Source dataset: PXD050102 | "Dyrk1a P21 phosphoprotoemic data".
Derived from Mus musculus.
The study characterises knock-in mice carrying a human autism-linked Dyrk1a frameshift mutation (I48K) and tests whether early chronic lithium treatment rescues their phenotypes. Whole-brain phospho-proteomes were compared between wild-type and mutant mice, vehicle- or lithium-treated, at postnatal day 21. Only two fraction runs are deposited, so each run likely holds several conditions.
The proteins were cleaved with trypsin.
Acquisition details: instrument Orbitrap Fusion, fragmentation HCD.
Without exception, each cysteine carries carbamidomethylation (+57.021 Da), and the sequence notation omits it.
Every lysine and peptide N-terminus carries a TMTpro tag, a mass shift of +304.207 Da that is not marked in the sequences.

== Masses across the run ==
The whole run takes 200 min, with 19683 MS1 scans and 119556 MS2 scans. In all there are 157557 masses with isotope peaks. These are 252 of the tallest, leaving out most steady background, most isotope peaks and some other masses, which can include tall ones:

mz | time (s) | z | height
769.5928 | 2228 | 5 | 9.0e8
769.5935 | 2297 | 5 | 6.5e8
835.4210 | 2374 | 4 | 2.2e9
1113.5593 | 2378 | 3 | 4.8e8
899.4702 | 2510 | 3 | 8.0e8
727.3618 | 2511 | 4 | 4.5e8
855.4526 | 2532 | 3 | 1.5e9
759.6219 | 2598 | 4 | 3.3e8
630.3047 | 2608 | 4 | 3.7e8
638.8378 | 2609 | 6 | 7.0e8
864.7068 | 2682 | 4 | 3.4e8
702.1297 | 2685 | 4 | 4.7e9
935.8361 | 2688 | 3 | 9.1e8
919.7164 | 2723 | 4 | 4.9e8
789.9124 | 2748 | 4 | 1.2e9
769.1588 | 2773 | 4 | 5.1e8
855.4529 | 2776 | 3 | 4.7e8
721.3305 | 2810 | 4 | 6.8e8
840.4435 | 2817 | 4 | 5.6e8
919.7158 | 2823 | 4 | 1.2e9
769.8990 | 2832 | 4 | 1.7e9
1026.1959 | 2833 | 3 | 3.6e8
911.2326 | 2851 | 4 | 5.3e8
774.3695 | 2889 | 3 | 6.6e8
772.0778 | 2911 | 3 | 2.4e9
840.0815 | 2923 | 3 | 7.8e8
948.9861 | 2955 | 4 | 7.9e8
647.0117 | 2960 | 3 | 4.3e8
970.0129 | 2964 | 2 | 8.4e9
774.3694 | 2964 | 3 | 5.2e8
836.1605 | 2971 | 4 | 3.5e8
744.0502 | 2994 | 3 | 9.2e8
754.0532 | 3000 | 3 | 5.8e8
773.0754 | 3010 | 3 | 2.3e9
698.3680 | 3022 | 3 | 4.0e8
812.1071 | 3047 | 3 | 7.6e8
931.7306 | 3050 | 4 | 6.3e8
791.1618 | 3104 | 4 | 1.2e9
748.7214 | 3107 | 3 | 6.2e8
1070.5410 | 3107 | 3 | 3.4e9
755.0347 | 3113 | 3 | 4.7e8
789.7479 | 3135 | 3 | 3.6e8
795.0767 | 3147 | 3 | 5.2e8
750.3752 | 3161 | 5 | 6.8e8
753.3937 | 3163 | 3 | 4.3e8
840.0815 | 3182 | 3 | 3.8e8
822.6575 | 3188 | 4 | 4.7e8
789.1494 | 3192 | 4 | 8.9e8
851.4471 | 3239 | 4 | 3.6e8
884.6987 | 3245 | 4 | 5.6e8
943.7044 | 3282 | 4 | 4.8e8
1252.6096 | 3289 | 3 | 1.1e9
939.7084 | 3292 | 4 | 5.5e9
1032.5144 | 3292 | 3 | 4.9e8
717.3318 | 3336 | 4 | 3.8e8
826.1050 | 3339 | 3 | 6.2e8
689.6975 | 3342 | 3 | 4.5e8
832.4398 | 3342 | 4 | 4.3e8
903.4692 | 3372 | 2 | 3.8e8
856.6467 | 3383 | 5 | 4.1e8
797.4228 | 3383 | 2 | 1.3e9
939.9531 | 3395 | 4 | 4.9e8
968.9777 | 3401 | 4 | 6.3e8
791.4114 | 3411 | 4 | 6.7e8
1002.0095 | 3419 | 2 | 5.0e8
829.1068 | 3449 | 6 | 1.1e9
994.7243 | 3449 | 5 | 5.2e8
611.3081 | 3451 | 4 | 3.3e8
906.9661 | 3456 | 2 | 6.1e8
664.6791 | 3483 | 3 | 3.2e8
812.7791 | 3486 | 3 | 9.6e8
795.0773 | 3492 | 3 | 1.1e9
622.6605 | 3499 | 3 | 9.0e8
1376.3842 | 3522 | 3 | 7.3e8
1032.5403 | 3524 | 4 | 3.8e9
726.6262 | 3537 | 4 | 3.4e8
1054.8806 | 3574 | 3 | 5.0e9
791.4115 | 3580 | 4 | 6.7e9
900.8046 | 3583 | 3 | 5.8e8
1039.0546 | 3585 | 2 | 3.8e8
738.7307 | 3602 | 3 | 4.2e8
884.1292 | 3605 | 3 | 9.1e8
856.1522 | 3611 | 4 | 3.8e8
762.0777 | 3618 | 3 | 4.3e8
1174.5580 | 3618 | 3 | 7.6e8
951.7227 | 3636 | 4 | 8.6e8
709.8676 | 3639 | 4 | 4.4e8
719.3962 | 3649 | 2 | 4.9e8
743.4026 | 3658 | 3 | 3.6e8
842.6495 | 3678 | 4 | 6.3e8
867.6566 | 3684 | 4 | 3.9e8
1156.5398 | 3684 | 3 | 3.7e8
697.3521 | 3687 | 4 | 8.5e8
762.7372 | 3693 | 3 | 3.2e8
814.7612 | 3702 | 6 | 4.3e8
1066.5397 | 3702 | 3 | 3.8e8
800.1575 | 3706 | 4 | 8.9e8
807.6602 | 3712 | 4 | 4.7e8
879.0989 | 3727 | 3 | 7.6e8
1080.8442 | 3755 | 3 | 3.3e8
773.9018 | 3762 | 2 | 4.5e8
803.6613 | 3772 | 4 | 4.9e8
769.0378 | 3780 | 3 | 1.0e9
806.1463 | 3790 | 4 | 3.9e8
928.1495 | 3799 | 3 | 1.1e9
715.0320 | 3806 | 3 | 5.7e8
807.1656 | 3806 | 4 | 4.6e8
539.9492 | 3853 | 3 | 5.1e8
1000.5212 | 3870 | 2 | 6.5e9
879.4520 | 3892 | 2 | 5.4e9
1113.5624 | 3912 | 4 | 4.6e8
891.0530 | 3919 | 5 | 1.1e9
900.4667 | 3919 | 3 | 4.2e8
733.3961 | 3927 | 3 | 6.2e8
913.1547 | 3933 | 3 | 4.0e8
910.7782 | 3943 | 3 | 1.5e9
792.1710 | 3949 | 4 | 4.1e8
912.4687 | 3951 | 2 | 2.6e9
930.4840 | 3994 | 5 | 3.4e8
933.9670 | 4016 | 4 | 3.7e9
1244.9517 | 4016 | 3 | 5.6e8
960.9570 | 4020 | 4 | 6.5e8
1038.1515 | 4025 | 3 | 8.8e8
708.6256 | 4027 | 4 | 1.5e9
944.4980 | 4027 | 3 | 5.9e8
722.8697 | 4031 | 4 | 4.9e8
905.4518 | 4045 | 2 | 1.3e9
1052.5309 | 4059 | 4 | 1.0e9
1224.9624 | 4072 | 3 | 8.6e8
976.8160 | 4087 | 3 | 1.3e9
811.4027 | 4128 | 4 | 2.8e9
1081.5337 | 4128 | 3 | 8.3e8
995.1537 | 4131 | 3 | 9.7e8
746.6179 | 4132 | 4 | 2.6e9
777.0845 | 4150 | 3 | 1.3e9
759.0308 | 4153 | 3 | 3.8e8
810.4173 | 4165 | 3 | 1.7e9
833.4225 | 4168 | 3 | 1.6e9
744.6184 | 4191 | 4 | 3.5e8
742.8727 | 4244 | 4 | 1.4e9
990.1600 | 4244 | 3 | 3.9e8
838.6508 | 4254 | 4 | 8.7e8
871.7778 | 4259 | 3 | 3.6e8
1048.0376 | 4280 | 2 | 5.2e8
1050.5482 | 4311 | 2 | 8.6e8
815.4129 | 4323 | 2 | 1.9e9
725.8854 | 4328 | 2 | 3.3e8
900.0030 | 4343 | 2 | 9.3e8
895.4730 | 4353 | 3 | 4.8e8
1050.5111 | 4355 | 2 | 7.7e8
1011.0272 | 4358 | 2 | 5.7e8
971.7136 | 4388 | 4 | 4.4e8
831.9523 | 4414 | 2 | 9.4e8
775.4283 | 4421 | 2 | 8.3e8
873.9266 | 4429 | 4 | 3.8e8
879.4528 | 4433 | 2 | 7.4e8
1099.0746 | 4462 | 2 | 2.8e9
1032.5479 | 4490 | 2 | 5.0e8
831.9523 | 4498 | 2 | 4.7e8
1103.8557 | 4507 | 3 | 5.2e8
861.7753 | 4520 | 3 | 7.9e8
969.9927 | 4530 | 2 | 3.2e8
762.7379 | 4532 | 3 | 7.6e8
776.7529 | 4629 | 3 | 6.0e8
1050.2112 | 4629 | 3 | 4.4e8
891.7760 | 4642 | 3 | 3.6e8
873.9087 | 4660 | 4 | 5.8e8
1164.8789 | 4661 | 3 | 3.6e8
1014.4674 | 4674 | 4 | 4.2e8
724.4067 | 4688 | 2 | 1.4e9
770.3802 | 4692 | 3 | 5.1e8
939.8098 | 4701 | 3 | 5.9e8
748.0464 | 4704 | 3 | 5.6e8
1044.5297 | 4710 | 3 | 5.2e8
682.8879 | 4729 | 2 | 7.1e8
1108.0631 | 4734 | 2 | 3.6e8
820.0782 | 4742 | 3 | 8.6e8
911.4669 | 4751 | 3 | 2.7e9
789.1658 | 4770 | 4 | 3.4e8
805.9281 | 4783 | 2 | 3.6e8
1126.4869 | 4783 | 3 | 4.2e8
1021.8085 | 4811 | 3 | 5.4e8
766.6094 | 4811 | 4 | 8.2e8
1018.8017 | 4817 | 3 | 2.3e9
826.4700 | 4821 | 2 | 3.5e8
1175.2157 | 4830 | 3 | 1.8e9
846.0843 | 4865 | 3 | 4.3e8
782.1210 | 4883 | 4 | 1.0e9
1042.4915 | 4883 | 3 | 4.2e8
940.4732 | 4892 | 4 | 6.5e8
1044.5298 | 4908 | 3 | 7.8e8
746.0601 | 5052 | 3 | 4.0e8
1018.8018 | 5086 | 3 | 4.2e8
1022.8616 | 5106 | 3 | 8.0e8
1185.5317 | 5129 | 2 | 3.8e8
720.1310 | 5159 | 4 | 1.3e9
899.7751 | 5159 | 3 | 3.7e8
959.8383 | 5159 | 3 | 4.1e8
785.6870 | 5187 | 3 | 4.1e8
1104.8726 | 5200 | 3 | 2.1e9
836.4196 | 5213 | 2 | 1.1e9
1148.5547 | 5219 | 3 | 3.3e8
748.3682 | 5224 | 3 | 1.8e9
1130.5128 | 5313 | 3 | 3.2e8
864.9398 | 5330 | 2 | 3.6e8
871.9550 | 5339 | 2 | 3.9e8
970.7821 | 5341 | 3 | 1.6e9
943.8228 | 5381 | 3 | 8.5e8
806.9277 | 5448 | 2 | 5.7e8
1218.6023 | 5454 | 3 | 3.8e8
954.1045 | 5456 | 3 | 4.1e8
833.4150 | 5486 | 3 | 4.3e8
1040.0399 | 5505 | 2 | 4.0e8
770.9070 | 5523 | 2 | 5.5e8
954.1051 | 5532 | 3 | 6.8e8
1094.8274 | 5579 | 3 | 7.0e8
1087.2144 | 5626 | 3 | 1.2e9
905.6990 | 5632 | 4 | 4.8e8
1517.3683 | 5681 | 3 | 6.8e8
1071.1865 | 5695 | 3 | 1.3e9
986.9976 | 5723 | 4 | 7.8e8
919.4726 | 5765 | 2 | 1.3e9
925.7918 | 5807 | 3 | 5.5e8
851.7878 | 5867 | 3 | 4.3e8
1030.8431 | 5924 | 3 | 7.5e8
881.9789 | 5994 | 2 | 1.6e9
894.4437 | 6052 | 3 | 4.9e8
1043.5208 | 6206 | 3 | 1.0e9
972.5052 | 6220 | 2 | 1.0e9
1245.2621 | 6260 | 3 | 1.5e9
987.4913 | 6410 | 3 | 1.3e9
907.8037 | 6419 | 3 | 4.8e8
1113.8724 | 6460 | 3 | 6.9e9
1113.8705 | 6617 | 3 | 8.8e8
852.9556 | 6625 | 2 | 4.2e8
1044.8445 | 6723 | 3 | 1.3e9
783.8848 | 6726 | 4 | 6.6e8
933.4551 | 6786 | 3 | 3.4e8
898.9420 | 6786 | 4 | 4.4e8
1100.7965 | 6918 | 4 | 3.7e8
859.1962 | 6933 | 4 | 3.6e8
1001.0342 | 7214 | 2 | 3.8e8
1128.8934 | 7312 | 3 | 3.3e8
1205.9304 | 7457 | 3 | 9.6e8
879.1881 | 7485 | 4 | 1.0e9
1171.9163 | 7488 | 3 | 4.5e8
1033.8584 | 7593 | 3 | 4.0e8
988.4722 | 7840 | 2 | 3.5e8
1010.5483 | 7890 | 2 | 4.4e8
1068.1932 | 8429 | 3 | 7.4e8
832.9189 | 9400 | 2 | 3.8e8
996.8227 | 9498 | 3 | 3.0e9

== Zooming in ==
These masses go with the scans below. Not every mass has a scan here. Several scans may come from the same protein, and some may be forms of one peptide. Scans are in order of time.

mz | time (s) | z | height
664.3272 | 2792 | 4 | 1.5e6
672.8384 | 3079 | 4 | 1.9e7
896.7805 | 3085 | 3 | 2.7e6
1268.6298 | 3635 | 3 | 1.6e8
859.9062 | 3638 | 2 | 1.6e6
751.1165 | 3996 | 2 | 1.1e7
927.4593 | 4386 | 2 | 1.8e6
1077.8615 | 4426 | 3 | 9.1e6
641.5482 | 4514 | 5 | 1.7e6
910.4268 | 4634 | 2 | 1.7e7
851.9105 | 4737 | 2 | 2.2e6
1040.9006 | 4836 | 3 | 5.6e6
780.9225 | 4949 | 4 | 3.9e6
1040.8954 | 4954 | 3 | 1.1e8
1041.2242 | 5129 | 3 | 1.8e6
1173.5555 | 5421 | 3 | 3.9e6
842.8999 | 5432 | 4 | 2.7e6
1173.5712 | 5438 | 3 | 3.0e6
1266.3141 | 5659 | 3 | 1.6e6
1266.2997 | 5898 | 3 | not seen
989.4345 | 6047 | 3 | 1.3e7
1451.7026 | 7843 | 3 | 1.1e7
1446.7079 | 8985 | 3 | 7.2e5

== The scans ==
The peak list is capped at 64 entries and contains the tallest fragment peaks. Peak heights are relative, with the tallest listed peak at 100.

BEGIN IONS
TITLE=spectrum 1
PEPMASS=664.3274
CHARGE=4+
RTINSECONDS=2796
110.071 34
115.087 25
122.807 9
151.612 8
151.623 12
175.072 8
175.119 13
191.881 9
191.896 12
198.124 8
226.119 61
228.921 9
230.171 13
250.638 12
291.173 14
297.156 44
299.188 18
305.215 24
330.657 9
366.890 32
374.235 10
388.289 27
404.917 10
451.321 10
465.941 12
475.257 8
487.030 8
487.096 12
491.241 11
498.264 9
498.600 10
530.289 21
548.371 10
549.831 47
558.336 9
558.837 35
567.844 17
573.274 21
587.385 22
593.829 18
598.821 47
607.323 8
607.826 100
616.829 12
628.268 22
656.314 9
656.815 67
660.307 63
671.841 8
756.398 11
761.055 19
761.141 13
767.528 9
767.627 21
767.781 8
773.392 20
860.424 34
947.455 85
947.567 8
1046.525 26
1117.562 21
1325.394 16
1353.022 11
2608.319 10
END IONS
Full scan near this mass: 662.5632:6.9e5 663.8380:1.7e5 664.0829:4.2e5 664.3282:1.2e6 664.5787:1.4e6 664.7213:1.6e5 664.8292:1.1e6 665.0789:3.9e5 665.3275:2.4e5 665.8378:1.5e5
Fragment ions: y1 at 175.119, y5 at 573.274, y6 at 660.307, y6^2+ at 330.657, y7 at 773.392, y8 at 860.424, y9 at 947.455, y10 at 1046.525, y11 at 1117.562, y13^2+ at 671.841, b6^2+ at 656.815, b3-H3PO4 at 628.268, b6-H3PO4^2+ at 607.826, internal PQA at 297.156, internal PGK at 587.385, Imm-H at 110.071, intact tag at 305.215
Assignment: S[+79.9663]SS[+79.9663]PGKPQAVSSLSSSHSR (low); else S[+79.9663]S[+79.9663]SPGKPQAVSSLSSSHSR (very low); else SS[+79.9663]S[+79.9663]PGKPQAVSSLSSSHSR (very low)
Localization is not certain.
From: AF4/FMR2 family member 4 (Aff4, Q9ESC8)

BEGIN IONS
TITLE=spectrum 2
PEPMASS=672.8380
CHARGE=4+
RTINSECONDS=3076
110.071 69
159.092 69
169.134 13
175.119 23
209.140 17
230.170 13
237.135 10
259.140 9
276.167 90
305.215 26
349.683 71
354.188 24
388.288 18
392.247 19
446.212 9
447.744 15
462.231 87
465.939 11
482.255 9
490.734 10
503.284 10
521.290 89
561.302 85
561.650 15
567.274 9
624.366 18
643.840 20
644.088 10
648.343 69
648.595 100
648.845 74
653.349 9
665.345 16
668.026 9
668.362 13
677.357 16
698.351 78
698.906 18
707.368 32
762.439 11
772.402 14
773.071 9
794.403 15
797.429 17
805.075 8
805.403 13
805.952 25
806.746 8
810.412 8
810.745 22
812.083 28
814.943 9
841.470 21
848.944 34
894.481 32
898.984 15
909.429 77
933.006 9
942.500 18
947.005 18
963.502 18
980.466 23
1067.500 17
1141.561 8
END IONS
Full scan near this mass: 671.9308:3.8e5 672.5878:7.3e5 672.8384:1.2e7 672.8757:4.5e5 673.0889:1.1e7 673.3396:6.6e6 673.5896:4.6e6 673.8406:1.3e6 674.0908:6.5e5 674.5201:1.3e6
Fragment ions: y1 at 175.119, y2 at 276.167, y4 at 462.231, y5 at 561.302, y6^2+ at 349.683, y7 at 797.429, y8 at 894.481, y8^2+ at 447.744, b1 at 392.247, b2 at 521.290, b3 at 707.368, b4 at 794.403, b5 at 909.429, b6 at 980.466, b7 at 1067.500, y2-NH3 at 259.140, y9-H3PO4 at 963.502, y9-H3PO4^2+ at 482.255, y11-H3PO4^2+ at 762.439, y12-H3PO4^2+ at 805.952, y13-H3PO4^2+ at 841.470, y14-H3PO4^2+ at 898.984, y15-H3PO4^2+ at 942.500, b2-H2O at 503.284, b10-H3PO4^2+ at 848.944, b12-H3PO4^2+ at 947.005, prec-H3PO4^4+ at 648.343, internal VH-CO at 209.140, internal VH at 237.135, Imm-H at 110.071, Imm-W at 159.092, intact tag at 305.215, prec-H3PO4^4+ 13C at 648.595, prec-H3PO4^4+ 13C2 at 648.845
Assignment: SEWSDASQKS[+79.9663]PVHVGETR (high)
From: Transcription intermediary factor 1-alpha (Trim24, Q64127)

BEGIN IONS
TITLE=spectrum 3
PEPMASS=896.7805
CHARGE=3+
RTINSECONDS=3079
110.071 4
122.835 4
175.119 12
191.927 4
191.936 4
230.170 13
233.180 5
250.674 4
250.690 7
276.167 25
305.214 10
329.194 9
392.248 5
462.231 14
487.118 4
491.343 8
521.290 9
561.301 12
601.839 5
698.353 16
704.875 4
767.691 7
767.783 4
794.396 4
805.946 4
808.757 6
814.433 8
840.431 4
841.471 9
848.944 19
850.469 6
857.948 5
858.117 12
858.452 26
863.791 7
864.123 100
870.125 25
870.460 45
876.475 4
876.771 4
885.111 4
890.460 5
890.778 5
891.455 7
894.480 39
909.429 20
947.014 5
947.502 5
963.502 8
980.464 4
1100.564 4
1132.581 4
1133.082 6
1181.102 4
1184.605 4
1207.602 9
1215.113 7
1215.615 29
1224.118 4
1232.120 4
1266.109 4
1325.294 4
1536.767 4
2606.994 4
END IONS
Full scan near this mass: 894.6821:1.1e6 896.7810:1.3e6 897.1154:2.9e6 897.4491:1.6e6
Same neutral mass as scan 2, in a different charge state and at about the same time. Shared peaks include scan 2's b4, b5, b6, y1, y2, y4, y5 and y8.
Fragment ions: y1 at 175.119, y2 at 276.167, y4 at 462.231, y5 at 561.301, y6 at 698.353, y8 at 894.480, y13^2+ at 890.460, b1 at 392.248, b2 at 521.290, b4 at 794.396, b5 at 909.429, b6 at 980.464, b9^2+ at 814.433, y8-H2O at 876.475, y9-H3PO4 at 963.502, y12-H3PO4^2+ at 805.946, y13-H3PO4^2+ at 841.471, b10-H3PO4^2+ at 848.944, b12-H3PO4^2+ at 947.014, prec-H3PO4^3+ at 864.123, prec-H2O^3+ at 890.778, Imm-H at 110.071, intact tag at 305.214
Assignment: SEWSDASQKS[+79.9663]PVHVGETR (high)
From: Transcription intermediary factor 1-alpha (Trim24, Q64127)

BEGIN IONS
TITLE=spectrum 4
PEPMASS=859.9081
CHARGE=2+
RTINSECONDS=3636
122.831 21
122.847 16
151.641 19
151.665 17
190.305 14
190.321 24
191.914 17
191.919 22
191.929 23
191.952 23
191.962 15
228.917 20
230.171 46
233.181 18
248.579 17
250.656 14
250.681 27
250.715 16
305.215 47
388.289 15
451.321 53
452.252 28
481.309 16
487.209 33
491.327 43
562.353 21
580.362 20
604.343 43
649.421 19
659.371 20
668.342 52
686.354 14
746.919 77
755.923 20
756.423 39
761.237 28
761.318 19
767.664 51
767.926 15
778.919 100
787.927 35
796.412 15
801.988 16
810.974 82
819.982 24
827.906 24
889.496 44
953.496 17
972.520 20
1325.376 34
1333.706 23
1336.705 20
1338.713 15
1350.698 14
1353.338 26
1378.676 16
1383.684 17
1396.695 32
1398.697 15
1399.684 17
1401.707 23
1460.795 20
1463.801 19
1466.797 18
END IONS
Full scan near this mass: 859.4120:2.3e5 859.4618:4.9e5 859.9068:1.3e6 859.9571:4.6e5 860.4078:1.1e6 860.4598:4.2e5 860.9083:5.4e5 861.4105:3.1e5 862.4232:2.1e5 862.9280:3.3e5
Fragment ions: y1 at 451.321, y2 at 580.362, y5 at 953.496, b1 at 452.252, y2-H2O at 562.353, y5-CH4SO at 889.496, b3-H3PO4 at 668.342, prec-CH4SO^2+ at 827.906, intact tag at 305.215
Assignment: M[+15.9949]FS[+79.9663]PM[+15.9949]EEK (fairly high)
From: AF4/FMR2 family member 4 (Aff4, Q9ESC8)

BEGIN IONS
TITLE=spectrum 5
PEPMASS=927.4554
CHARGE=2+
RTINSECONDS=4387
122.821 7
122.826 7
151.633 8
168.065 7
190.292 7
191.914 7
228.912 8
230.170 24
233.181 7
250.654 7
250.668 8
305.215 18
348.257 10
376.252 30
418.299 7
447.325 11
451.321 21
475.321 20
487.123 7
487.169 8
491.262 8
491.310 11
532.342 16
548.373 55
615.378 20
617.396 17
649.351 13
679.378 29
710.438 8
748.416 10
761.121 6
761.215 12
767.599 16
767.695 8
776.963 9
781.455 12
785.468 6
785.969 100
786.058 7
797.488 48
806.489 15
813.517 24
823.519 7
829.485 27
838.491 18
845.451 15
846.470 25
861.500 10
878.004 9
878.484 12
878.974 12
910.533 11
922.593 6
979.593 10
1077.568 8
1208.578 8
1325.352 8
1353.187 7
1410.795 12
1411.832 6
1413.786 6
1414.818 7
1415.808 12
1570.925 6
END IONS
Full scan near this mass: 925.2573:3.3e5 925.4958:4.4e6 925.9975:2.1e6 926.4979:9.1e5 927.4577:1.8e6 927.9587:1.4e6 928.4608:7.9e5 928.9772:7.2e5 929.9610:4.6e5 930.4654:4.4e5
Fragment ions: y1 at 451.321, y2 at 548.373, b1 at 376.252, b2 at 475.321, b3 at 532.342, b4 at 679.378, y3-H3PO4 at 617.396, y5-H3PO4 at 813.517, y7-H3PO4 at 1077.568, b4-CH4SO at 615.378, b6-H3PO4 at 845.451, b9-H3PO4 at 1208.578, a1 at 348.257, a2 at 447.325, intact tag at 305.215
Assignment: AVGM[+15.9949]PS[+79.9663]PVS[+79.9663]PK (high)
From: AF4/FMR2 family member 4 (Aff4, Q9ESC8)

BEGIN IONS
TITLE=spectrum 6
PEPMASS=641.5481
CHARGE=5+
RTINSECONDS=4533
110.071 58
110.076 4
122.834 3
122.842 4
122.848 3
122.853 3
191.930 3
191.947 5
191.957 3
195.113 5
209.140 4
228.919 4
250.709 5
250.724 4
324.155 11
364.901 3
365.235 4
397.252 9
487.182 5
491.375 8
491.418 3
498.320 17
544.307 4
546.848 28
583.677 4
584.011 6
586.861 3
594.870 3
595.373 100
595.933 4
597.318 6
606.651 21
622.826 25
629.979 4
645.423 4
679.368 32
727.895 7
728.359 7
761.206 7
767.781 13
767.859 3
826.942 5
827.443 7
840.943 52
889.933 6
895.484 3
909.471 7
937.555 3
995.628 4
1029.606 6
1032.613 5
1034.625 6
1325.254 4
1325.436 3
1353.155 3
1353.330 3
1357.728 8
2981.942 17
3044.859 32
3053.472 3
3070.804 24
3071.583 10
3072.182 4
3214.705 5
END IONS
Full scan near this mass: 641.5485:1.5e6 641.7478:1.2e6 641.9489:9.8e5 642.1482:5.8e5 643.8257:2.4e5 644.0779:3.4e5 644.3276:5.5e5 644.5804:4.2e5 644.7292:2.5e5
Fragment ions: y3 at 645.423, y6 at 995.628, y6^2+ at 498.320, y7^2+ at 546.848, y7^3+ at 364.901, y8^2+ at 595.373, y8^3+ at 397.252, y13^3+ at 583.677, b9^2+ at 728.359, b12^2+ at 889.933, y8-NH3^2+ at 586.861, b8-H3PO4^2+ at 622.826, b9-H3PO4 at 1357.728, b9-H3PO4^2+ at 679.368, b10-H3PO4^2+ at 727.895, b12-H3PO4^2+ at 840.943, b13-H3PO4^2+ at 909.471, internal PP at 195.113, internal PPE at 324.155, Imm-H at 110.071, y7^3+ 13C at 365.235, y13^3+ 13C at 584.011
Assignment: ELS[+79.9663]REDLDLPPEHVPPPPRPPK (fairly high)
From: Tyrosine-protein phosphatase non-receptor type 1 (Ptpn1, P35821)

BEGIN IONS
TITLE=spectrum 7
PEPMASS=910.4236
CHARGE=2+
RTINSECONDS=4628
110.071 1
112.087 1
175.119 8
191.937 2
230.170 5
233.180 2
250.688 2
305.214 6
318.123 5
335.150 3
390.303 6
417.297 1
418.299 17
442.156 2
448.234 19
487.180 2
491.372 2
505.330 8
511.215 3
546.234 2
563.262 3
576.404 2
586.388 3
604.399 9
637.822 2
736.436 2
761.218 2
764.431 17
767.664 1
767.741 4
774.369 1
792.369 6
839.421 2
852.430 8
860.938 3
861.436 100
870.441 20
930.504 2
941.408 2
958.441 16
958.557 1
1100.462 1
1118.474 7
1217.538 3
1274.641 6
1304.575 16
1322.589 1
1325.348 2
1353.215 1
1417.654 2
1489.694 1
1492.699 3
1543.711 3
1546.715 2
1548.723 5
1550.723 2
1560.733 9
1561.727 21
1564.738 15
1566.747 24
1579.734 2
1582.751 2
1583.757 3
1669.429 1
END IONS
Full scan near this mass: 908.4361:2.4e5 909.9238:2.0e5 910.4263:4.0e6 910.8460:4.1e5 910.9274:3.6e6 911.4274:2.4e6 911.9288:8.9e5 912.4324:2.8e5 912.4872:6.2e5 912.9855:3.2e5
Fragment ions: y1 at 175.119, y2 at 335.150, y3 at 448.234, y4 at 563.262, y6 at 792.369, b1 at 418.299, b2 at 505.330, b3 at 604.399, b4 at 764.431, y2-NH3 at 318.123, y4-NH3 at 546.234, y8-H3PO4 at 958.441, y9-H3PO4 at 1118.474, y10-H3PO4 at 1217.538, y11-H3PO4 at 1304.575, b3-H2O at 586.388, b6-H3PO4 at 930.504, b9-H3PO4 at 1274.641, a1 at 390.303, a3 at 576.404, a4 at 736.436, prec-H3PO4^2+ at 861.436, Imm-R-NH3 at 112.087, intact tag at 305.214
Assignment: LSVCPS[+79.9663]TQDICR (fairly high)
From: E3 ubiquitin-protein ligase MARCHF1 (Marchf1, Q6NZQ8)

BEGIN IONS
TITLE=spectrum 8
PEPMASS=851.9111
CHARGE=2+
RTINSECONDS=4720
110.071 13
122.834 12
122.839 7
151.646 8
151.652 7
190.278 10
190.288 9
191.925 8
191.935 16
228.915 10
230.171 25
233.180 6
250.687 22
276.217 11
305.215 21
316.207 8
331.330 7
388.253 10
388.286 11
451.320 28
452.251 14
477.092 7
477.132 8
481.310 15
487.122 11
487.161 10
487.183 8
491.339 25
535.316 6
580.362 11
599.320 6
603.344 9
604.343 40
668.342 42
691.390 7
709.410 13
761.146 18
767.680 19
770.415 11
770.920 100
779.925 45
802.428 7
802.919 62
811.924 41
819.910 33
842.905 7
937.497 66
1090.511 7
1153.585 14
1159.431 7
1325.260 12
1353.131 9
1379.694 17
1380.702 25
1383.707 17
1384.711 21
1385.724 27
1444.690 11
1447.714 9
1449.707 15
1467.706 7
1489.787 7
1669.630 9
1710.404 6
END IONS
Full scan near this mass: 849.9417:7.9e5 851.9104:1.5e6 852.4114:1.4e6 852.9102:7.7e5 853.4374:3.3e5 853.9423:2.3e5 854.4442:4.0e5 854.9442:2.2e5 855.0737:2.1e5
Compared with scan 4, this peptide measures about 15.99 Da lighter. Shared peaks include scan 4's b1, y1 and y2. Shifted by that mass: that scan's y5 to 937.497.
Fragment ions: y1 at 451.320, y2 at 580.362, y3 at 709.410, y5 at 937.497, b1 at 452.251, b2 at 599.320, y3-H2O at 691.390, y7-H3PO4 at 1153.585, b2-CH4SO at 535.316, b3-H3PO4 at 668.342, prec-H3PO4^2+ at 802.919, prec-CH4SO^2+ at 819.910, prec-H2O^2+ at 842.905, internal PMEE at 487.183, intact tag at 305.215
Assignment: M[+15.9949]FS[+79.9663]PMEEK (high)
From: AF4/FMR2 family member 4 (Aff4, Q9ESC8)

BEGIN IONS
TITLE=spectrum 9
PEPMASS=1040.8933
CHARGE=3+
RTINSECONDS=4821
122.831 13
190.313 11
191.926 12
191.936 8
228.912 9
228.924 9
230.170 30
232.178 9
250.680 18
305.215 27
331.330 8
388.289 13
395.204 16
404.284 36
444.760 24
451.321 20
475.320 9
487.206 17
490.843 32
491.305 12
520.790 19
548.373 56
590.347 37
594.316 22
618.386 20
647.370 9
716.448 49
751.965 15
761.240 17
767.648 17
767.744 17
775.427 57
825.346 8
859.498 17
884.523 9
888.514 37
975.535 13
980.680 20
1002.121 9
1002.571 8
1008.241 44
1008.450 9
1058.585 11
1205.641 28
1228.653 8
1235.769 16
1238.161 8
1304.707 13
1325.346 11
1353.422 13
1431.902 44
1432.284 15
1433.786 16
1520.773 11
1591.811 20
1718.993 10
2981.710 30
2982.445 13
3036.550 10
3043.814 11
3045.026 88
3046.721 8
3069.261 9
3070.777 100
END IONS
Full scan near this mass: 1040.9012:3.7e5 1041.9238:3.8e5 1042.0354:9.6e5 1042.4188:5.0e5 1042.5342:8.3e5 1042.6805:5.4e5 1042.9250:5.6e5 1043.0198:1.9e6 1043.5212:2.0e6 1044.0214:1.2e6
Fragment ions: y1 at 451.321, y2 at 548.373, y3 at 980.680, y3^2+ at 490.843, b1 at 404.284, b2 at 475.320, b3 at 590.347, b4 at 647.370, b5 at 775.427, b6 at 888.514, b7 at 975.535, b9 at 1205.641, b10 at 1304.707, b12 at 1520.773, b13 at 1591.811, y6-H3PO4 at 1235.769, y6-H3PO4^2+ at 618.386, y8-H3PO4 at 1431.902, y8-H3PO4^2+ at 716.448, y9-H3PO4^2+ at 751.965, y11-H3PO4 at 1718.993, y17-H2O^2+ at 1228.653, b8-H2O at 1058.585, b19-H3PO4^2+ at 1238.161, prec-H3PO4^3+ at 1008.241, intact tag at 305.215
Assignment: VADGQISTEVSEAPVAS[+79.9663]DKPK (high)
From: Sodium- and chloride-dependent GABA transporter 1 (Slc6a1, P31648)

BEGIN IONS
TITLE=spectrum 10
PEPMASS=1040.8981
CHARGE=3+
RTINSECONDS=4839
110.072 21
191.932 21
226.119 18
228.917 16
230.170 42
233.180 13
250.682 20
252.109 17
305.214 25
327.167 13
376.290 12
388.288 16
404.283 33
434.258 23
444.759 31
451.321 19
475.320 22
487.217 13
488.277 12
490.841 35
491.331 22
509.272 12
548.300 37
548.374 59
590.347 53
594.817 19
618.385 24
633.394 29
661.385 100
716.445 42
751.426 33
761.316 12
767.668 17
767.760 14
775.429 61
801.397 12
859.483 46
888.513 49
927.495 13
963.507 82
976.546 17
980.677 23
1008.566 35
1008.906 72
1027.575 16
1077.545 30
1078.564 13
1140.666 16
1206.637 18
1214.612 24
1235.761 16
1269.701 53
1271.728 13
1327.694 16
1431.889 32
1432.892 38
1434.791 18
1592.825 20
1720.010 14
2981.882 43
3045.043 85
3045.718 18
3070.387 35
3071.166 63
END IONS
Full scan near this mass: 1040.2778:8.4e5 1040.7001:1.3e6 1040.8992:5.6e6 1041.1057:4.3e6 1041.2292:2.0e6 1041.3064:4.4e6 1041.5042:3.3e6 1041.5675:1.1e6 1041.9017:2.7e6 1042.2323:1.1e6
Same precursor as scan 9 and at about the same time. Recurring here: that scan's b2, b3, b5, b6, y1, y2, y3 and y3^2+.
Fragment ions: y1 at 451.321, y2 at 548.374, y3 at 980.677, y3^2+ at 490.841, b1 at 404.283, b2 at 475.320, b3 at 590.347, b5 at 775.429, b6 at 888.513, y6-H3PO4 at 1235.761, y6-H3PO4^2+ at 618.385, y8-H3PO4 at 1431.889, y8-H3PO4^2+ at 716.445, a1 at 376.290, intact tag at 305.214, y8-H3PO4 13C at 1432.892
Assignment: VADGQISTEVSEAPVAS[+79.9663]DKPK (high)
From: Sodium- and chloride-dependent GABA transporter 1 (Slc6a1, P31648)

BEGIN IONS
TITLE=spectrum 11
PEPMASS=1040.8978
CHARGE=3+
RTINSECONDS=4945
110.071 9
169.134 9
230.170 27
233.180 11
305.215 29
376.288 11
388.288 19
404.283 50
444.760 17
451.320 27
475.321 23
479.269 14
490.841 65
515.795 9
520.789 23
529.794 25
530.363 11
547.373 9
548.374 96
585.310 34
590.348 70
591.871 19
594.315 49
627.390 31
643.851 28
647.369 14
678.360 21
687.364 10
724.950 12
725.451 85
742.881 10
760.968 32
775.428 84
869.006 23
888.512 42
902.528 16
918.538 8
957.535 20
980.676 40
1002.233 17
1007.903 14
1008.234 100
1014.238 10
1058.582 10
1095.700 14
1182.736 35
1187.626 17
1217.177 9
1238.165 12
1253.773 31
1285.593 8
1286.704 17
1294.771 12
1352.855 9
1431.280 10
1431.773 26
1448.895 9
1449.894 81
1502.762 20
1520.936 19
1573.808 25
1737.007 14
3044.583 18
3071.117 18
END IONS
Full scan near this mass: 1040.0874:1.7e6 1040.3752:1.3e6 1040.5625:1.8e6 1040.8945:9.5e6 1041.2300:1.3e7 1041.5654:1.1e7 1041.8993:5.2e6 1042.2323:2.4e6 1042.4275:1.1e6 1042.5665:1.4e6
Same precursor as scan 10, but 2 min later. A modification may sit on another residue here, which would move the fragments between the two sites. The peaks in common include that scan's b2, b3, b5, b6, y1, y2, y3 and y3^2+.
Fragment ions: y1 at 451.320, y2 at 548.374, y3 at 980.676, y3^2+ at 490.841, y4 at 1095.700, y5 at 1182.736, y5^2+ at 591.871, y6 at 1253.773, y6^2+ at 627.390, y8 at 1449.894, y8^2+ at 725.451, y9 at 1520.936, y9^2+ at 760.968, y11 at 1737.007, y11^2+ at 869.006, y12^2+ at 918.538, b1 at 404.283, b2 at 475.321, b3 at 590.348, b4 at 647.369, b5 at 775.428, b6 at 888.512, b9 at 1285.593, y2-H2O at 530.363, y18-H3PO4^2+ at 1217.177, b7-H3PO4 at 957.535, b8-H3PO4 at 1058.582, b9-H3PO4 at 1187.626, b10-H3PO4 at 1286.704, b12-H3PO4 at 1502.762, b13-H3PO4 at 1573.808, b19-H3PO4^2+ at 1238.165, a1 at 376.288, prec-H3PO4^3+ at 1008.234, internal PVASDK at 902.528, intact tag at 305.215
Assignment: VADGQIS[+79.9663]TEVSEAPVASDKPK (medium); else VADGQIST[+79.9663]EVSEAPVASDKPK (very low)
Localization is not certain.
From: Sodium- and chloride-dependent GABA transporter 1 (Slc6a1, P31648)

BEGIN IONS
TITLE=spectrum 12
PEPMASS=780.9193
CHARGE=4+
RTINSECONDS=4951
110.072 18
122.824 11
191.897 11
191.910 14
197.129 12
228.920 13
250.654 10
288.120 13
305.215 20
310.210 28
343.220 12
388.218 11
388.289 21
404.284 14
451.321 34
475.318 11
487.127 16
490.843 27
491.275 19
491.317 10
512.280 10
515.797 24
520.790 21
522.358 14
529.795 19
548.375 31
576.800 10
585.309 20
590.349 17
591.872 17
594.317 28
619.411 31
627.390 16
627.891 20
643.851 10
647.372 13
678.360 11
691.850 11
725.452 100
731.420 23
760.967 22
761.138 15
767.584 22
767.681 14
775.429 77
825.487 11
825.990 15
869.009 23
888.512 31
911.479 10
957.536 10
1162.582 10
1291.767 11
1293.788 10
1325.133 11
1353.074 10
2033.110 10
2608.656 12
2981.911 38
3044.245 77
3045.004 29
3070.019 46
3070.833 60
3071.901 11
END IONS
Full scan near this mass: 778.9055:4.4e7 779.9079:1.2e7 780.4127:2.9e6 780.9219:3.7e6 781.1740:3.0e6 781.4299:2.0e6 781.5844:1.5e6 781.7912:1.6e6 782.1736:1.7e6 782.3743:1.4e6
The same neutral mass as scan 9, at another charge, but 2 min later. A modification may sit on another residue here, which would move the fragments between the two sites. Shared peaks include scan 9's b2, b3, b4, b5, b6, y1, y2 and y3^2+.
Fragment ions: y1 at 451.321, y2 at 548.375, y3^2+ at 490.843, y5^2+ at 591.872, y6^2+ at 627.390, y8^2+ at 725.452, y9^2+ at 760.967, y10^2+ at 825.487, y11^2+ at 869.009, b1 at 404.284, b2 at 475.318, b3 at 590.349, b4 at 647.372, b5 at 775.429, b6 at 888.512, b7-H3PO4 at 957.536, internal SEA at 288.120, intact tag at 305.215, y6^2+ 13C at 627.891, y10^2+ 13C at 825.990
Assignment: VADGQIS[+79.9663]TEVSEAPVASDKPK (medium); else VADGQIST[+79.9663]EVSEAPVASDKPK (very low)
Localization is not certain.
From: Sodium- and chloride-dependent GABA transporter 1 (Slc6a1, P31648)

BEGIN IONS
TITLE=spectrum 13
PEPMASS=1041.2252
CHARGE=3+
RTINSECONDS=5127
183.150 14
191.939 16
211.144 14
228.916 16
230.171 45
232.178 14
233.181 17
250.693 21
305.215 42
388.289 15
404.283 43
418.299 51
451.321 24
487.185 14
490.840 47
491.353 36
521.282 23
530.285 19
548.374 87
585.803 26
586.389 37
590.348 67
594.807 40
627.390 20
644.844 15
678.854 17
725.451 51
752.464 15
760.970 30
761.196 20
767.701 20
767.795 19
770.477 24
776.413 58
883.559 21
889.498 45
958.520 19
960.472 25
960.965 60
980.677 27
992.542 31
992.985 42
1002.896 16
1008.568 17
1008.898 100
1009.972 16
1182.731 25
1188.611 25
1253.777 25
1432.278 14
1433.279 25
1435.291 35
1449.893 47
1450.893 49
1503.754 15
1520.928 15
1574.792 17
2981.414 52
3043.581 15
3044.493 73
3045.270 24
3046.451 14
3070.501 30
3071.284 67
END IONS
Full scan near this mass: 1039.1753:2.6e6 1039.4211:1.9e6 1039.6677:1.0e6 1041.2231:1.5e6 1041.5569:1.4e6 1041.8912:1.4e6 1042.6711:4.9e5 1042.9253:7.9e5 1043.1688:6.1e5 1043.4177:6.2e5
Compared with scan 10, the neutral mass is about 0.98 Da heavier. Recurring here: scan 10's b1, b3, y1, y2, y3 and y3^2+. Moved by the same mass: that scan's b5 to 776.413, b6 to 889.498.
Fragment ions: y1 at 451.321, y2 at 548.374, y3 at 980.677, y3^2+ at 490.840, y5 at 1182.731, y6 at 1253.777, y6^2+ at 627.390, y8 at 1449.893, y8^2+ at 725.451, y9 at 1520.928, y9^2+ at 760.970, y12^2+ at 958.520, b1 at 404.283, b3 at 590.348, b5 at 776.413, b6 at 889.498, y9-NH3^2+ at 752.464, b9-H2O at 1188.611, b12-H3PO4 at 1503.754, b13-H3PO4 at 1574.792, prec-H3PO4^3+ at 1008.568, intact tag at 305.215, y8 13C at 1450.893
Assignment: VADGQ[+0.9840]ISTEVS[+79.9663]EAPVASDKPK (fairly high)
From: Sodium- and chloride-dependent GABA transporter 1 (Slc6a1, P31648)

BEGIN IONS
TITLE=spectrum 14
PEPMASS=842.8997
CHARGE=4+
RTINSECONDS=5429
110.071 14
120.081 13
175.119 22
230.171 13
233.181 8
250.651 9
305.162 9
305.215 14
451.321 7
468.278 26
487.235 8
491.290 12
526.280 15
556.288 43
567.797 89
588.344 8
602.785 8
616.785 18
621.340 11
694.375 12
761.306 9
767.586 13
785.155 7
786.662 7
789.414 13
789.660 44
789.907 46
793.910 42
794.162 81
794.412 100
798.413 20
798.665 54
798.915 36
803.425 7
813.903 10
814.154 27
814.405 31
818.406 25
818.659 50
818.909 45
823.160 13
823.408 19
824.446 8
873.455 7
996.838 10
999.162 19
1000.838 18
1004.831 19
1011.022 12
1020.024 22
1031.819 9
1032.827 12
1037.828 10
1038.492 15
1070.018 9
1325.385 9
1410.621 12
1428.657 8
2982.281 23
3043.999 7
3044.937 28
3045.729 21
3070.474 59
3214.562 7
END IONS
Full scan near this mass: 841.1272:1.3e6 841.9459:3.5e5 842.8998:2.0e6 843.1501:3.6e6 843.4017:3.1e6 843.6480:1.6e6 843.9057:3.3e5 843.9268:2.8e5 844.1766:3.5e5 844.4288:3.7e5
Fragment ions: y1 at 175.119, y4 at 556.288, b1 at 468.278, b3 at 694.375, b6^2+ at 526.280, b7^2+ at 616.785, y2-NH3 at 305.162, y12-H3PO4 at 1410.621, y15-H3PO4^2+ at 1020.024, b7-H3PO4^2+ at 567.797, prec-H3PO4^4+ at 818.406, Imm-F at 120.081, intact tag at 305.215, prec-H3PO4^4+ 13C at 818.659, prec-H3PO4^4+ 13C2 at 818.909
Assignment: YPESNRT[+79.9663]PVKPS[+79.9663]SVEEEDSFFR (low); else YPESNRT[+79.9663]PVKPSS[+79.9663]VEEEDSFFR (very low)
Localization is not certain.
From: AF4/FMR2 family member 4 (Aff4, Q9ESC8)

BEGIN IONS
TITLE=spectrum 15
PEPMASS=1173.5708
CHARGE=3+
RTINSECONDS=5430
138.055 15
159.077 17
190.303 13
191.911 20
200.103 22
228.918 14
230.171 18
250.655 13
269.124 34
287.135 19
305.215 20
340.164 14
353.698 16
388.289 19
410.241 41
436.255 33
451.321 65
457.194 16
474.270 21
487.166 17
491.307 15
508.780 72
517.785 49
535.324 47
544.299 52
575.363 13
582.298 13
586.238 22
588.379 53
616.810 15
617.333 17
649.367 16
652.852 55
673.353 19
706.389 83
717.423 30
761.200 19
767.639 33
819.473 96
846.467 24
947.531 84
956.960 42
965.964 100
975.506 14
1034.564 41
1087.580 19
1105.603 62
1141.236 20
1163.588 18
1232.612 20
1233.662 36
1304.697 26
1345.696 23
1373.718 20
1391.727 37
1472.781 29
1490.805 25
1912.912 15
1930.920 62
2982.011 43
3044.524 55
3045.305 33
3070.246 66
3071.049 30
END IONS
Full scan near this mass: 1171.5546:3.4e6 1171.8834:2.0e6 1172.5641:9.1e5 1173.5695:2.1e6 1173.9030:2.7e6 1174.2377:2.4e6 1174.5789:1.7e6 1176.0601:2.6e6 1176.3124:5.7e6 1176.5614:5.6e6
Fragment ions: y1 at 451.321, y2 at 588.379, y3 at 717.423, y4 at 846.467, y5 at 975.506, y7 at 1163.588, y7^2+ at 582.298, b1 at 436.255, b2 at 535.324, b4 at 649.367, b5 at 706.389, b6 at 819.473, b7 at 947.531, b8 at 1034.564, b9 at 1105.603, b10 at 1233.662, b11 at 1304.697, b12 at 1391.727, b13 at 1490.805, y8-H3PO4 at 1232.612, y8-H3PO4^2+ at 616.810, y9-H3PO4 at 1345.696, y9-H3PO4^2+ at 673.353, y14-H3PO4 at 1930.920, y14-H3PO4^2+ at 965.964, b12-H2O at 1373.718, b13-H2O at 1472.781, internal SA at 159.077, internal AQ at 200.103, internal QSA-H2O at 269.124, internal QSA at 287.135, internal PTEE at 457.194, internal PTEEE at 586.238, intact tag at 305.215
Assignment: MVGGGLQSAQASVPTEEELS[+79.9663]STEEEHK (fairly high)
From: Tyrosine-protein phosphatase non-receptor type 1 (Ptpn1, P35821)

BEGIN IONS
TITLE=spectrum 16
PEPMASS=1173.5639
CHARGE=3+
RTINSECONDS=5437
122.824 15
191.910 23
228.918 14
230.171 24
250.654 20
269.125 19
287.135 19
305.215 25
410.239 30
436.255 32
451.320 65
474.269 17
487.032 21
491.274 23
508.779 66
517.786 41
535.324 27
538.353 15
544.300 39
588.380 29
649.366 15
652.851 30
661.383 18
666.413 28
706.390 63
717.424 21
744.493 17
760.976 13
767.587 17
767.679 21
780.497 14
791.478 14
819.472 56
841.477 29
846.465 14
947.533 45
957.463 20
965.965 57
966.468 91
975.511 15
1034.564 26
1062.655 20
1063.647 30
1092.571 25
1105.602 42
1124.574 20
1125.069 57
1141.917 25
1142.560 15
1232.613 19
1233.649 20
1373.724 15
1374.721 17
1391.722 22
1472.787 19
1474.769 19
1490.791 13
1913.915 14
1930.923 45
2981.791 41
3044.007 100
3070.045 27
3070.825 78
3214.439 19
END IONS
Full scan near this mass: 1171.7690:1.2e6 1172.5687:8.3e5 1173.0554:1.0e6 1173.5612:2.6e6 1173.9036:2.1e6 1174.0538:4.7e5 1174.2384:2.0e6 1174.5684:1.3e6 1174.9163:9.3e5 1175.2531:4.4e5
Fragment ions: y1 at 451.320, y2 at 588.380, y3 at 717.424, y4 at 846.465, y5 at 975.511, b1 at 436.255, b2 at 535.324, b4 at 649.366, b5 at 706.390, b6 at 819.472, b7 at 947.533, b8 at 1034.564, b9 at 1105.602, b10 at 1233.649, b12 at 1391.722, b13 at 1490.791, y8-H3PO4 at 1232.613, y14-H3PO4 at 1930.923, y14-H3PO4^2+ at 965.965, b12-H2O at 1373.724, b13-H2O at 1472.787, a6 at 791.478, internal QSA-H2O at 269.125, internal QSA at 287.135, intact tag at 305.215, y14-H3PO4^2+ 13C at 966.468, b12-H2O 13C at 1374.721
Assignment: MVGGGLQSAQASVPTEEELSS[+79.9663]TEEEHK (very low); else MVGGGLQSAQASVPTEEELSST[+79.9663]EEEHK (very low); else MVGGGLQSAQASVPTEEELS[+79.9663]STEEEHK (very low)
Localization is not certain.
From: Tyrosine-protein phosphatase non-receptor type 1 (Ptpn1, P35821)

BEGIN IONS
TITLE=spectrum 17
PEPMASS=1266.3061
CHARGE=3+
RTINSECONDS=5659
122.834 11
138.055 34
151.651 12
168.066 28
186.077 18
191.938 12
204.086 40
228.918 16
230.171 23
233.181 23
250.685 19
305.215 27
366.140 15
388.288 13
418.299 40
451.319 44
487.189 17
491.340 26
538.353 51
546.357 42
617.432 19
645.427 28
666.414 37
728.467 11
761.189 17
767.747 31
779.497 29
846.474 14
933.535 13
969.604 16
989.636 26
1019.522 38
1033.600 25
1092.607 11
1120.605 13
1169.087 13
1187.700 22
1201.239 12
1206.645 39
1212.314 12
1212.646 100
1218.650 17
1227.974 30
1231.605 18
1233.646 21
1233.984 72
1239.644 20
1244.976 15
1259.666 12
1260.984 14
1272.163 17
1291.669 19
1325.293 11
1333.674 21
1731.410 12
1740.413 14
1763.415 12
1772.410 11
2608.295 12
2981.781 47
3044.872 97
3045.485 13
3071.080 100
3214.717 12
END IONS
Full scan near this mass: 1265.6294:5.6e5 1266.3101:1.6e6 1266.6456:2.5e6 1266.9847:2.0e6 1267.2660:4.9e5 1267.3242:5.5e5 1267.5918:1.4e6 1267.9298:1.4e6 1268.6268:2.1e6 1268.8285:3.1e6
Fragment ions: y1 at 451.319, y2 at 538.353, b1 at 418.299, b2 at 546.357, b3 at 645.427, b6 at 1033.600, y23-H3PO4^2+ at 1333.674, b4-CH4SO at 728.467, b6-CH4SO at 969.604, a3 at 617.432, prec-H3PO4^3+ at 1233.646, prec-CH4SO^3+ at 1244.976, intact tag at 305.215, prec-H3PO4^3+ 13C at 1233.984
Assignment: LQVM[+15.9949]IQPSEDIVRPENGPEQPQAGS[+79.9663]SASK (very low); else LQVM[+15.9949]IQPSEDIVRPENGPEQPQAGSS[+79.9663]ASK (very low); else LQVM[+15.9949]IQPS[+79.9663]EDIVRPENGPEQPQAGSSASK (very low)
Localization is not certain.
From: Sodium- and chloride-dependent GABA transporter 1 (Slc6a1, P31648), if the peptide is right

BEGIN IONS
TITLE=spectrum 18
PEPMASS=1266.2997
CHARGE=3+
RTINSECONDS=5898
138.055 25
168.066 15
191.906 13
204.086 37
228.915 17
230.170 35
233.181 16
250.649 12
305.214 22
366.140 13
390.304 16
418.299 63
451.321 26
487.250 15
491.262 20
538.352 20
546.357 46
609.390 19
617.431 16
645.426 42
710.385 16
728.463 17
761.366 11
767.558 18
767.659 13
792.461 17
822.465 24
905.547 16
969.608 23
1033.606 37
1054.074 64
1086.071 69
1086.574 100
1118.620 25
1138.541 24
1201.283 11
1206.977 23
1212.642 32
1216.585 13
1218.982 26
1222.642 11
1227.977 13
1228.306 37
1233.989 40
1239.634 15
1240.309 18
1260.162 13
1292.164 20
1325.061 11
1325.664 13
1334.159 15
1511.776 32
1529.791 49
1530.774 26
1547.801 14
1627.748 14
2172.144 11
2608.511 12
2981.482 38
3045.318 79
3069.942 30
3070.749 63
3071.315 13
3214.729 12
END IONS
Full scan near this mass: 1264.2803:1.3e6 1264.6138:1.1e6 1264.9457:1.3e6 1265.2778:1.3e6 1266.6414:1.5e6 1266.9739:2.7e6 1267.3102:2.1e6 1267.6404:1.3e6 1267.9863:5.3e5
Fragment ions: y1 at 451.321, y2 at 538.352, y3 at 609.390, y9 at 1216.585, b1 at 418.299, b2 at 546.357, b3 at 645.426, b4 at 792.461, b5 at 905.547, b6 at 1033.606, y6-H3PO4 at 822.465, y9-H3PO4 at 1118.620, y13-H3PO4 at 1529.791, b4-CH4SO at 728.463, b6-CH4SO at 969.608, a1 at 390.304, a3 at 617.431, intact tag at 305.214
Assignment: LQVM[+15.9949]IQPSEDIVRPENGPEQPQAGSS[+79.9663]ASK (medium); else LQVM[+15.9949]IQPSEDIVRPENGPEQPQAGS[+79.9663]SASK (very low)
Localization is not certain.
From: Sodium- and chloride-dependent GABA transporter 1 (Slc6a1, P31648)

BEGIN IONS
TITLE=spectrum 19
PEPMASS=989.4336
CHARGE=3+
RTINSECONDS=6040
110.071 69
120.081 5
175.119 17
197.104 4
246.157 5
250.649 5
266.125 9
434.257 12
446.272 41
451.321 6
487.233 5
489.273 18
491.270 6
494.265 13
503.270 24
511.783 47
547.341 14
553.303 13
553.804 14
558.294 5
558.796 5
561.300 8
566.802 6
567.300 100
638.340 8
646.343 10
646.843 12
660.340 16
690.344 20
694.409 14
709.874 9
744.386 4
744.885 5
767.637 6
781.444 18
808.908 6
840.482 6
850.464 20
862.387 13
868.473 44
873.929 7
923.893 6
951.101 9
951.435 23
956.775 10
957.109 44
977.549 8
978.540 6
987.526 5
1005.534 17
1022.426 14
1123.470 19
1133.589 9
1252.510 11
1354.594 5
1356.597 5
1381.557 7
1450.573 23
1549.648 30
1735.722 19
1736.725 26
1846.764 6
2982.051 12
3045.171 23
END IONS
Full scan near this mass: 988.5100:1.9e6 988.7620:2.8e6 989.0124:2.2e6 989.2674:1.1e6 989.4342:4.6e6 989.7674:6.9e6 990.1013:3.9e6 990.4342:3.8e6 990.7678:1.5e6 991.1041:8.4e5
Fragment ions: y1 at 175.119, y2 at 246.157, y4 at 446.272, y5 at 561.300, y6 at 690.344, y8 at 862.387, y9 at 1022.426, y10 at 1123.470, y11 at 1252.510, y12 at 1381.557, b1 at 434.257, b2 at 547.341, b3 at 694.409, b4 at 781.444, b5 at 868.473, b6 at 1005.534, b6^2+ at 503.270, b7 at 1133.589, b7^2+ at 567.300, b8^2+ at 660.340, b9^2+ at 709.874, y13-H3PO4 at 1450.573, y14-H3PO4 at 1549.648, y15-H3PO4 at 1735.722, b5-H2O at 850.464, b6-H2O at 987.526, b6-H2O^2+ at 494.265, b7-H2O^2+ at 558.294, b10-H3PO4^2+ at 744.386, b11-H3PO4^2+ at 808.908, a5 at 840.482, prec-H3PO4^3+ at 956.775, internal HQ at 266.125, Imm-H at 110.071, Imm-F at 120.081, b7-H2O^2+ 13C at 558.796, b10-H3PO4^2+ 13C at 744.885, y15-H3PO4 13C at 1736.725
Assignment: ELFSSHQWVS[+79.9663]EETCGDEDSLAR (high)
From: Tyrosine-protein phosphatase non-receptor type 1 (Ptpn1, P35821)

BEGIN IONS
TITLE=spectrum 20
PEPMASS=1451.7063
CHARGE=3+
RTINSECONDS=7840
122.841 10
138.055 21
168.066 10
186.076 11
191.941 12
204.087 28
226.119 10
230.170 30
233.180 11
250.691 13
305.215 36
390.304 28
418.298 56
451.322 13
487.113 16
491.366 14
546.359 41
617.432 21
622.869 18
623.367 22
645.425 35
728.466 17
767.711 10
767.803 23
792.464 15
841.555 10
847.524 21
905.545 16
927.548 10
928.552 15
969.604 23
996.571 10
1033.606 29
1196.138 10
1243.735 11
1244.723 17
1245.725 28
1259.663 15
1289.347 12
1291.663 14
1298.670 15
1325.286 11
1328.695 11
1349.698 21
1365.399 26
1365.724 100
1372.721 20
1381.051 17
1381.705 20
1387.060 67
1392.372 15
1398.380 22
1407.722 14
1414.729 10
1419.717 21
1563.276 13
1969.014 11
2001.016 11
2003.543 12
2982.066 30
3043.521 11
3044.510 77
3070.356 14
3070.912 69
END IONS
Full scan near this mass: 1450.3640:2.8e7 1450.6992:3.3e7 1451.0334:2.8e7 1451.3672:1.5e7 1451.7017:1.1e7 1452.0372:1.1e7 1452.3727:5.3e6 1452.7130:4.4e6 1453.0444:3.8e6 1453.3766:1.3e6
Fragment ions: y5 at 927.548, b1 at 418.298, b2 at 546.359, b3 at 645.425, b4 at 792.464, b5 at 905.545, b6 at 1033.606, y6-H3PO4 at 996.571, b4-CH4SO at 728.466, b6-CH4SO at 969.604, a1 at 390.304, a3 at 617.432, intact tag at 305.215
Assignment: LQVM[+15.9949]IQPS[+79.9663]EDIVRPENGPEQPQAGSSAS[+79.9663]KEAYI (low); else LQVM[+15.9949]IQPS[+79.9663]EDIVRPENGPEQPQAGS[+79.9663]SASKEAYI (very low); else LQVM[+15.9949]IQPS[+79.9663]EDIVRPENGPEQPQAGSS[+79.9663]ASKEAYI (very low)
Localization is not certain.
From: Sodium- and chloride-dependent GABA transporter 1 (Slc6a1, P31648), if the peptide is right

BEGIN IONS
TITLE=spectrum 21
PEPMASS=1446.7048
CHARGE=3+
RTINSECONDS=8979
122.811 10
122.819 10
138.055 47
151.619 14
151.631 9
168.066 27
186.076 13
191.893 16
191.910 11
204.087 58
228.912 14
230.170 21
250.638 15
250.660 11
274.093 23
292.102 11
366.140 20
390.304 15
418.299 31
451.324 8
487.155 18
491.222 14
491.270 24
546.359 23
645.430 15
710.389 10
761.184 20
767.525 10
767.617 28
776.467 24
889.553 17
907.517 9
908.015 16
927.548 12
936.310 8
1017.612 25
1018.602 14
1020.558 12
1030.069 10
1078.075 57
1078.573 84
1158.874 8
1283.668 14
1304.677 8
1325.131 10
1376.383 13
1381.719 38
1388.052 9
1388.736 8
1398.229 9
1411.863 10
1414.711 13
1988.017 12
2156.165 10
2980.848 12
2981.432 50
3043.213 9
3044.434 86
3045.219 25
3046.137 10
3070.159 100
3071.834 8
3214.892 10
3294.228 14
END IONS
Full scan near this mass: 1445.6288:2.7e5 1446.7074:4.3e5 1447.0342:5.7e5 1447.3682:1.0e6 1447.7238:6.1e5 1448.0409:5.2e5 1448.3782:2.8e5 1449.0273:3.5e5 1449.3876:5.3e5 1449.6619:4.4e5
Fragment ions: y5 at 927.548, b1 at 418.299, b2 at 546.359, b3 at 645.430, b4 at 776.467, b5 at 889.553, b6 at 1017.612, b13^2+ at 907.517, b15^2+ at 1020.558, b16^2+ at 1078.075, b20^2+ at 1283.668, a1 at 390.304, b13^2+ 13C at 908.015, b16^2+ 13C at 1078.573
Assignment: LQVMIQPSEDIVRPEN[+0.9840]GPEQPQAGS[+79.9663]S[+79.9663]ASKEAYI (fairly high)
From: Sodium- and chloride-dependent GABA transporter 1 (Slc6a1, P31648)

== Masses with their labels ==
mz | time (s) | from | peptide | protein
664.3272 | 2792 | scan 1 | S[+79.9663]SS[+79.9663]PGKPQAVSSLSSSHSR (site uncertain) | Aff4
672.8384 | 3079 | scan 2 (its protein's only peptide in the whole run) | SEWSDASQKS[+79.9663]PVHVGETR | Trim24 (rests on one peptide)
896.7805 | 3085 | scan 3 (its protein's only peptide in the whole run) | SEWSDASQKS[+79.9663]PVHVGETR | Trim24 (rests on one peptide)
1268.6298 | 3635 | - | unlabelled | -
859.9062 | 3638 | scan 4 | M[+15.9949]FS[+79.9663]PM[+15.9949]EEK | Aff4
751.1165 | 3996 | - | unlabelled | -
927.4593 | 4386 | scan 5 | AVGM[+15.9949]PS[+79.9663]PVS[+79.9663]PK | Aff4
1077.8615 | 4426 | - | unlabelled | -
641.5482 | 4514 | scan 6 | ELS[+79.9663]REDLDLPPEHVPPPPRPPK | Ptpn1
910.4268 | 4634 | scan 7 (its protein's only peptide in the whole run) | LSVCPS[+79.9663]TQDICR | Marchf1 (rests on one peptide)
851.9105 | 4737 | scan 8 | M[+15.9949]FS[+79.9663]PMEEK | Aff4
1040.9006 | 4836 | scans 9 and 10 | VADGQISTEVSEAPVAS[+79.9663]DKPK | Slc6a1
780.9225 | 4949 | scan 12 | VADGQIS[+79.9663]TEVSEAPVASDKPK (site uncertain) | Slc6a1
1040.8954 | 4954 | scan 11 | VADGQIS[+79.9663]TEVSEAPVASDKPK (site uncertain) | Slc6a1
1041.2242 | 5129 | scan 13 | VADGQ[+0.9840]ISTEVS[+79.9663]EAPVASDKPK | Slc6a1
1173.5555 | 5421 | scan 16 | MVGGGLQSAQASVPTEEELSS[+79.9663]TEEEHK (site uncertain) | Ptpn1
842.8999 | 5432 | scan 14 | YPESNRT[+79.9663]PVKPS[+79.9663]SVEEEDSFFR (site uncertain) | Aff4
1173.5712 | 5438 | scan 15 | MVGGGLQSAQASVPTEEELS[+79.9663]STEEEHK | Ptpn1
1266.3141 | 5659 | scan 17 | LQVM[+15.9949]IQPSEDIVRPENGPEQPQAGS[+79.9663]SASK (only a guess) | Slc6a1, if the peptide is right
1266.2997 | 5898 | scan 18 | LQVM[+15.9949]IQPSEDIVRPENGPEQPQAGSS[+79.9663]ASK (site uncertain) | Slc6a1
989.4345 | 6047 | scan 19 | ELFSSHQWVS[+79.9663]EETCGDEDSLAR | Ptpn1
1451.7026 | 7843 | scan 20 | LQVM[+15.9949]IQPS[+79.9663]EDIVRPENGPEQPQAGSSAS[+79.9663]KEAYI (uncertain) | Slc6a1, if the peptide is right
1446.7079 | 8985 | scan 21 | LQVMIQPSEDIVRPEN[+0.9840]GPEQPQAGS[+79.9663]S[+79.9663]ASKEAYI | Slc6a1

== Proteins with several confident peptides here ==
- Scans 1, 4, 5, 8 and 14: 4 peptides of AF4/FMR2 family member 4 (Aff4, Q9ESC8). These scans cover residues 173-191, 663-684, 687-694 and 1047-1057 of its 1160 residues.
- Scans 6, 15, 16 and 19: 3 peptides of Tyrosine-protein phosphatase non-receptor type 1 (Ptpn1, P35821). These scans cover residues 293-314, 326-347 and 373-399 of its 432 residues.
- Scans 9, 10, 11, 12, 13, 18 and 21: 3 peptides of Sodium- and chloride-dependent GABA transporter 1 (Slc6a1, P31648). These scans cover residues 8-28 and 567-599 of its 599 residues. Scans 17 and 20 may belong here too.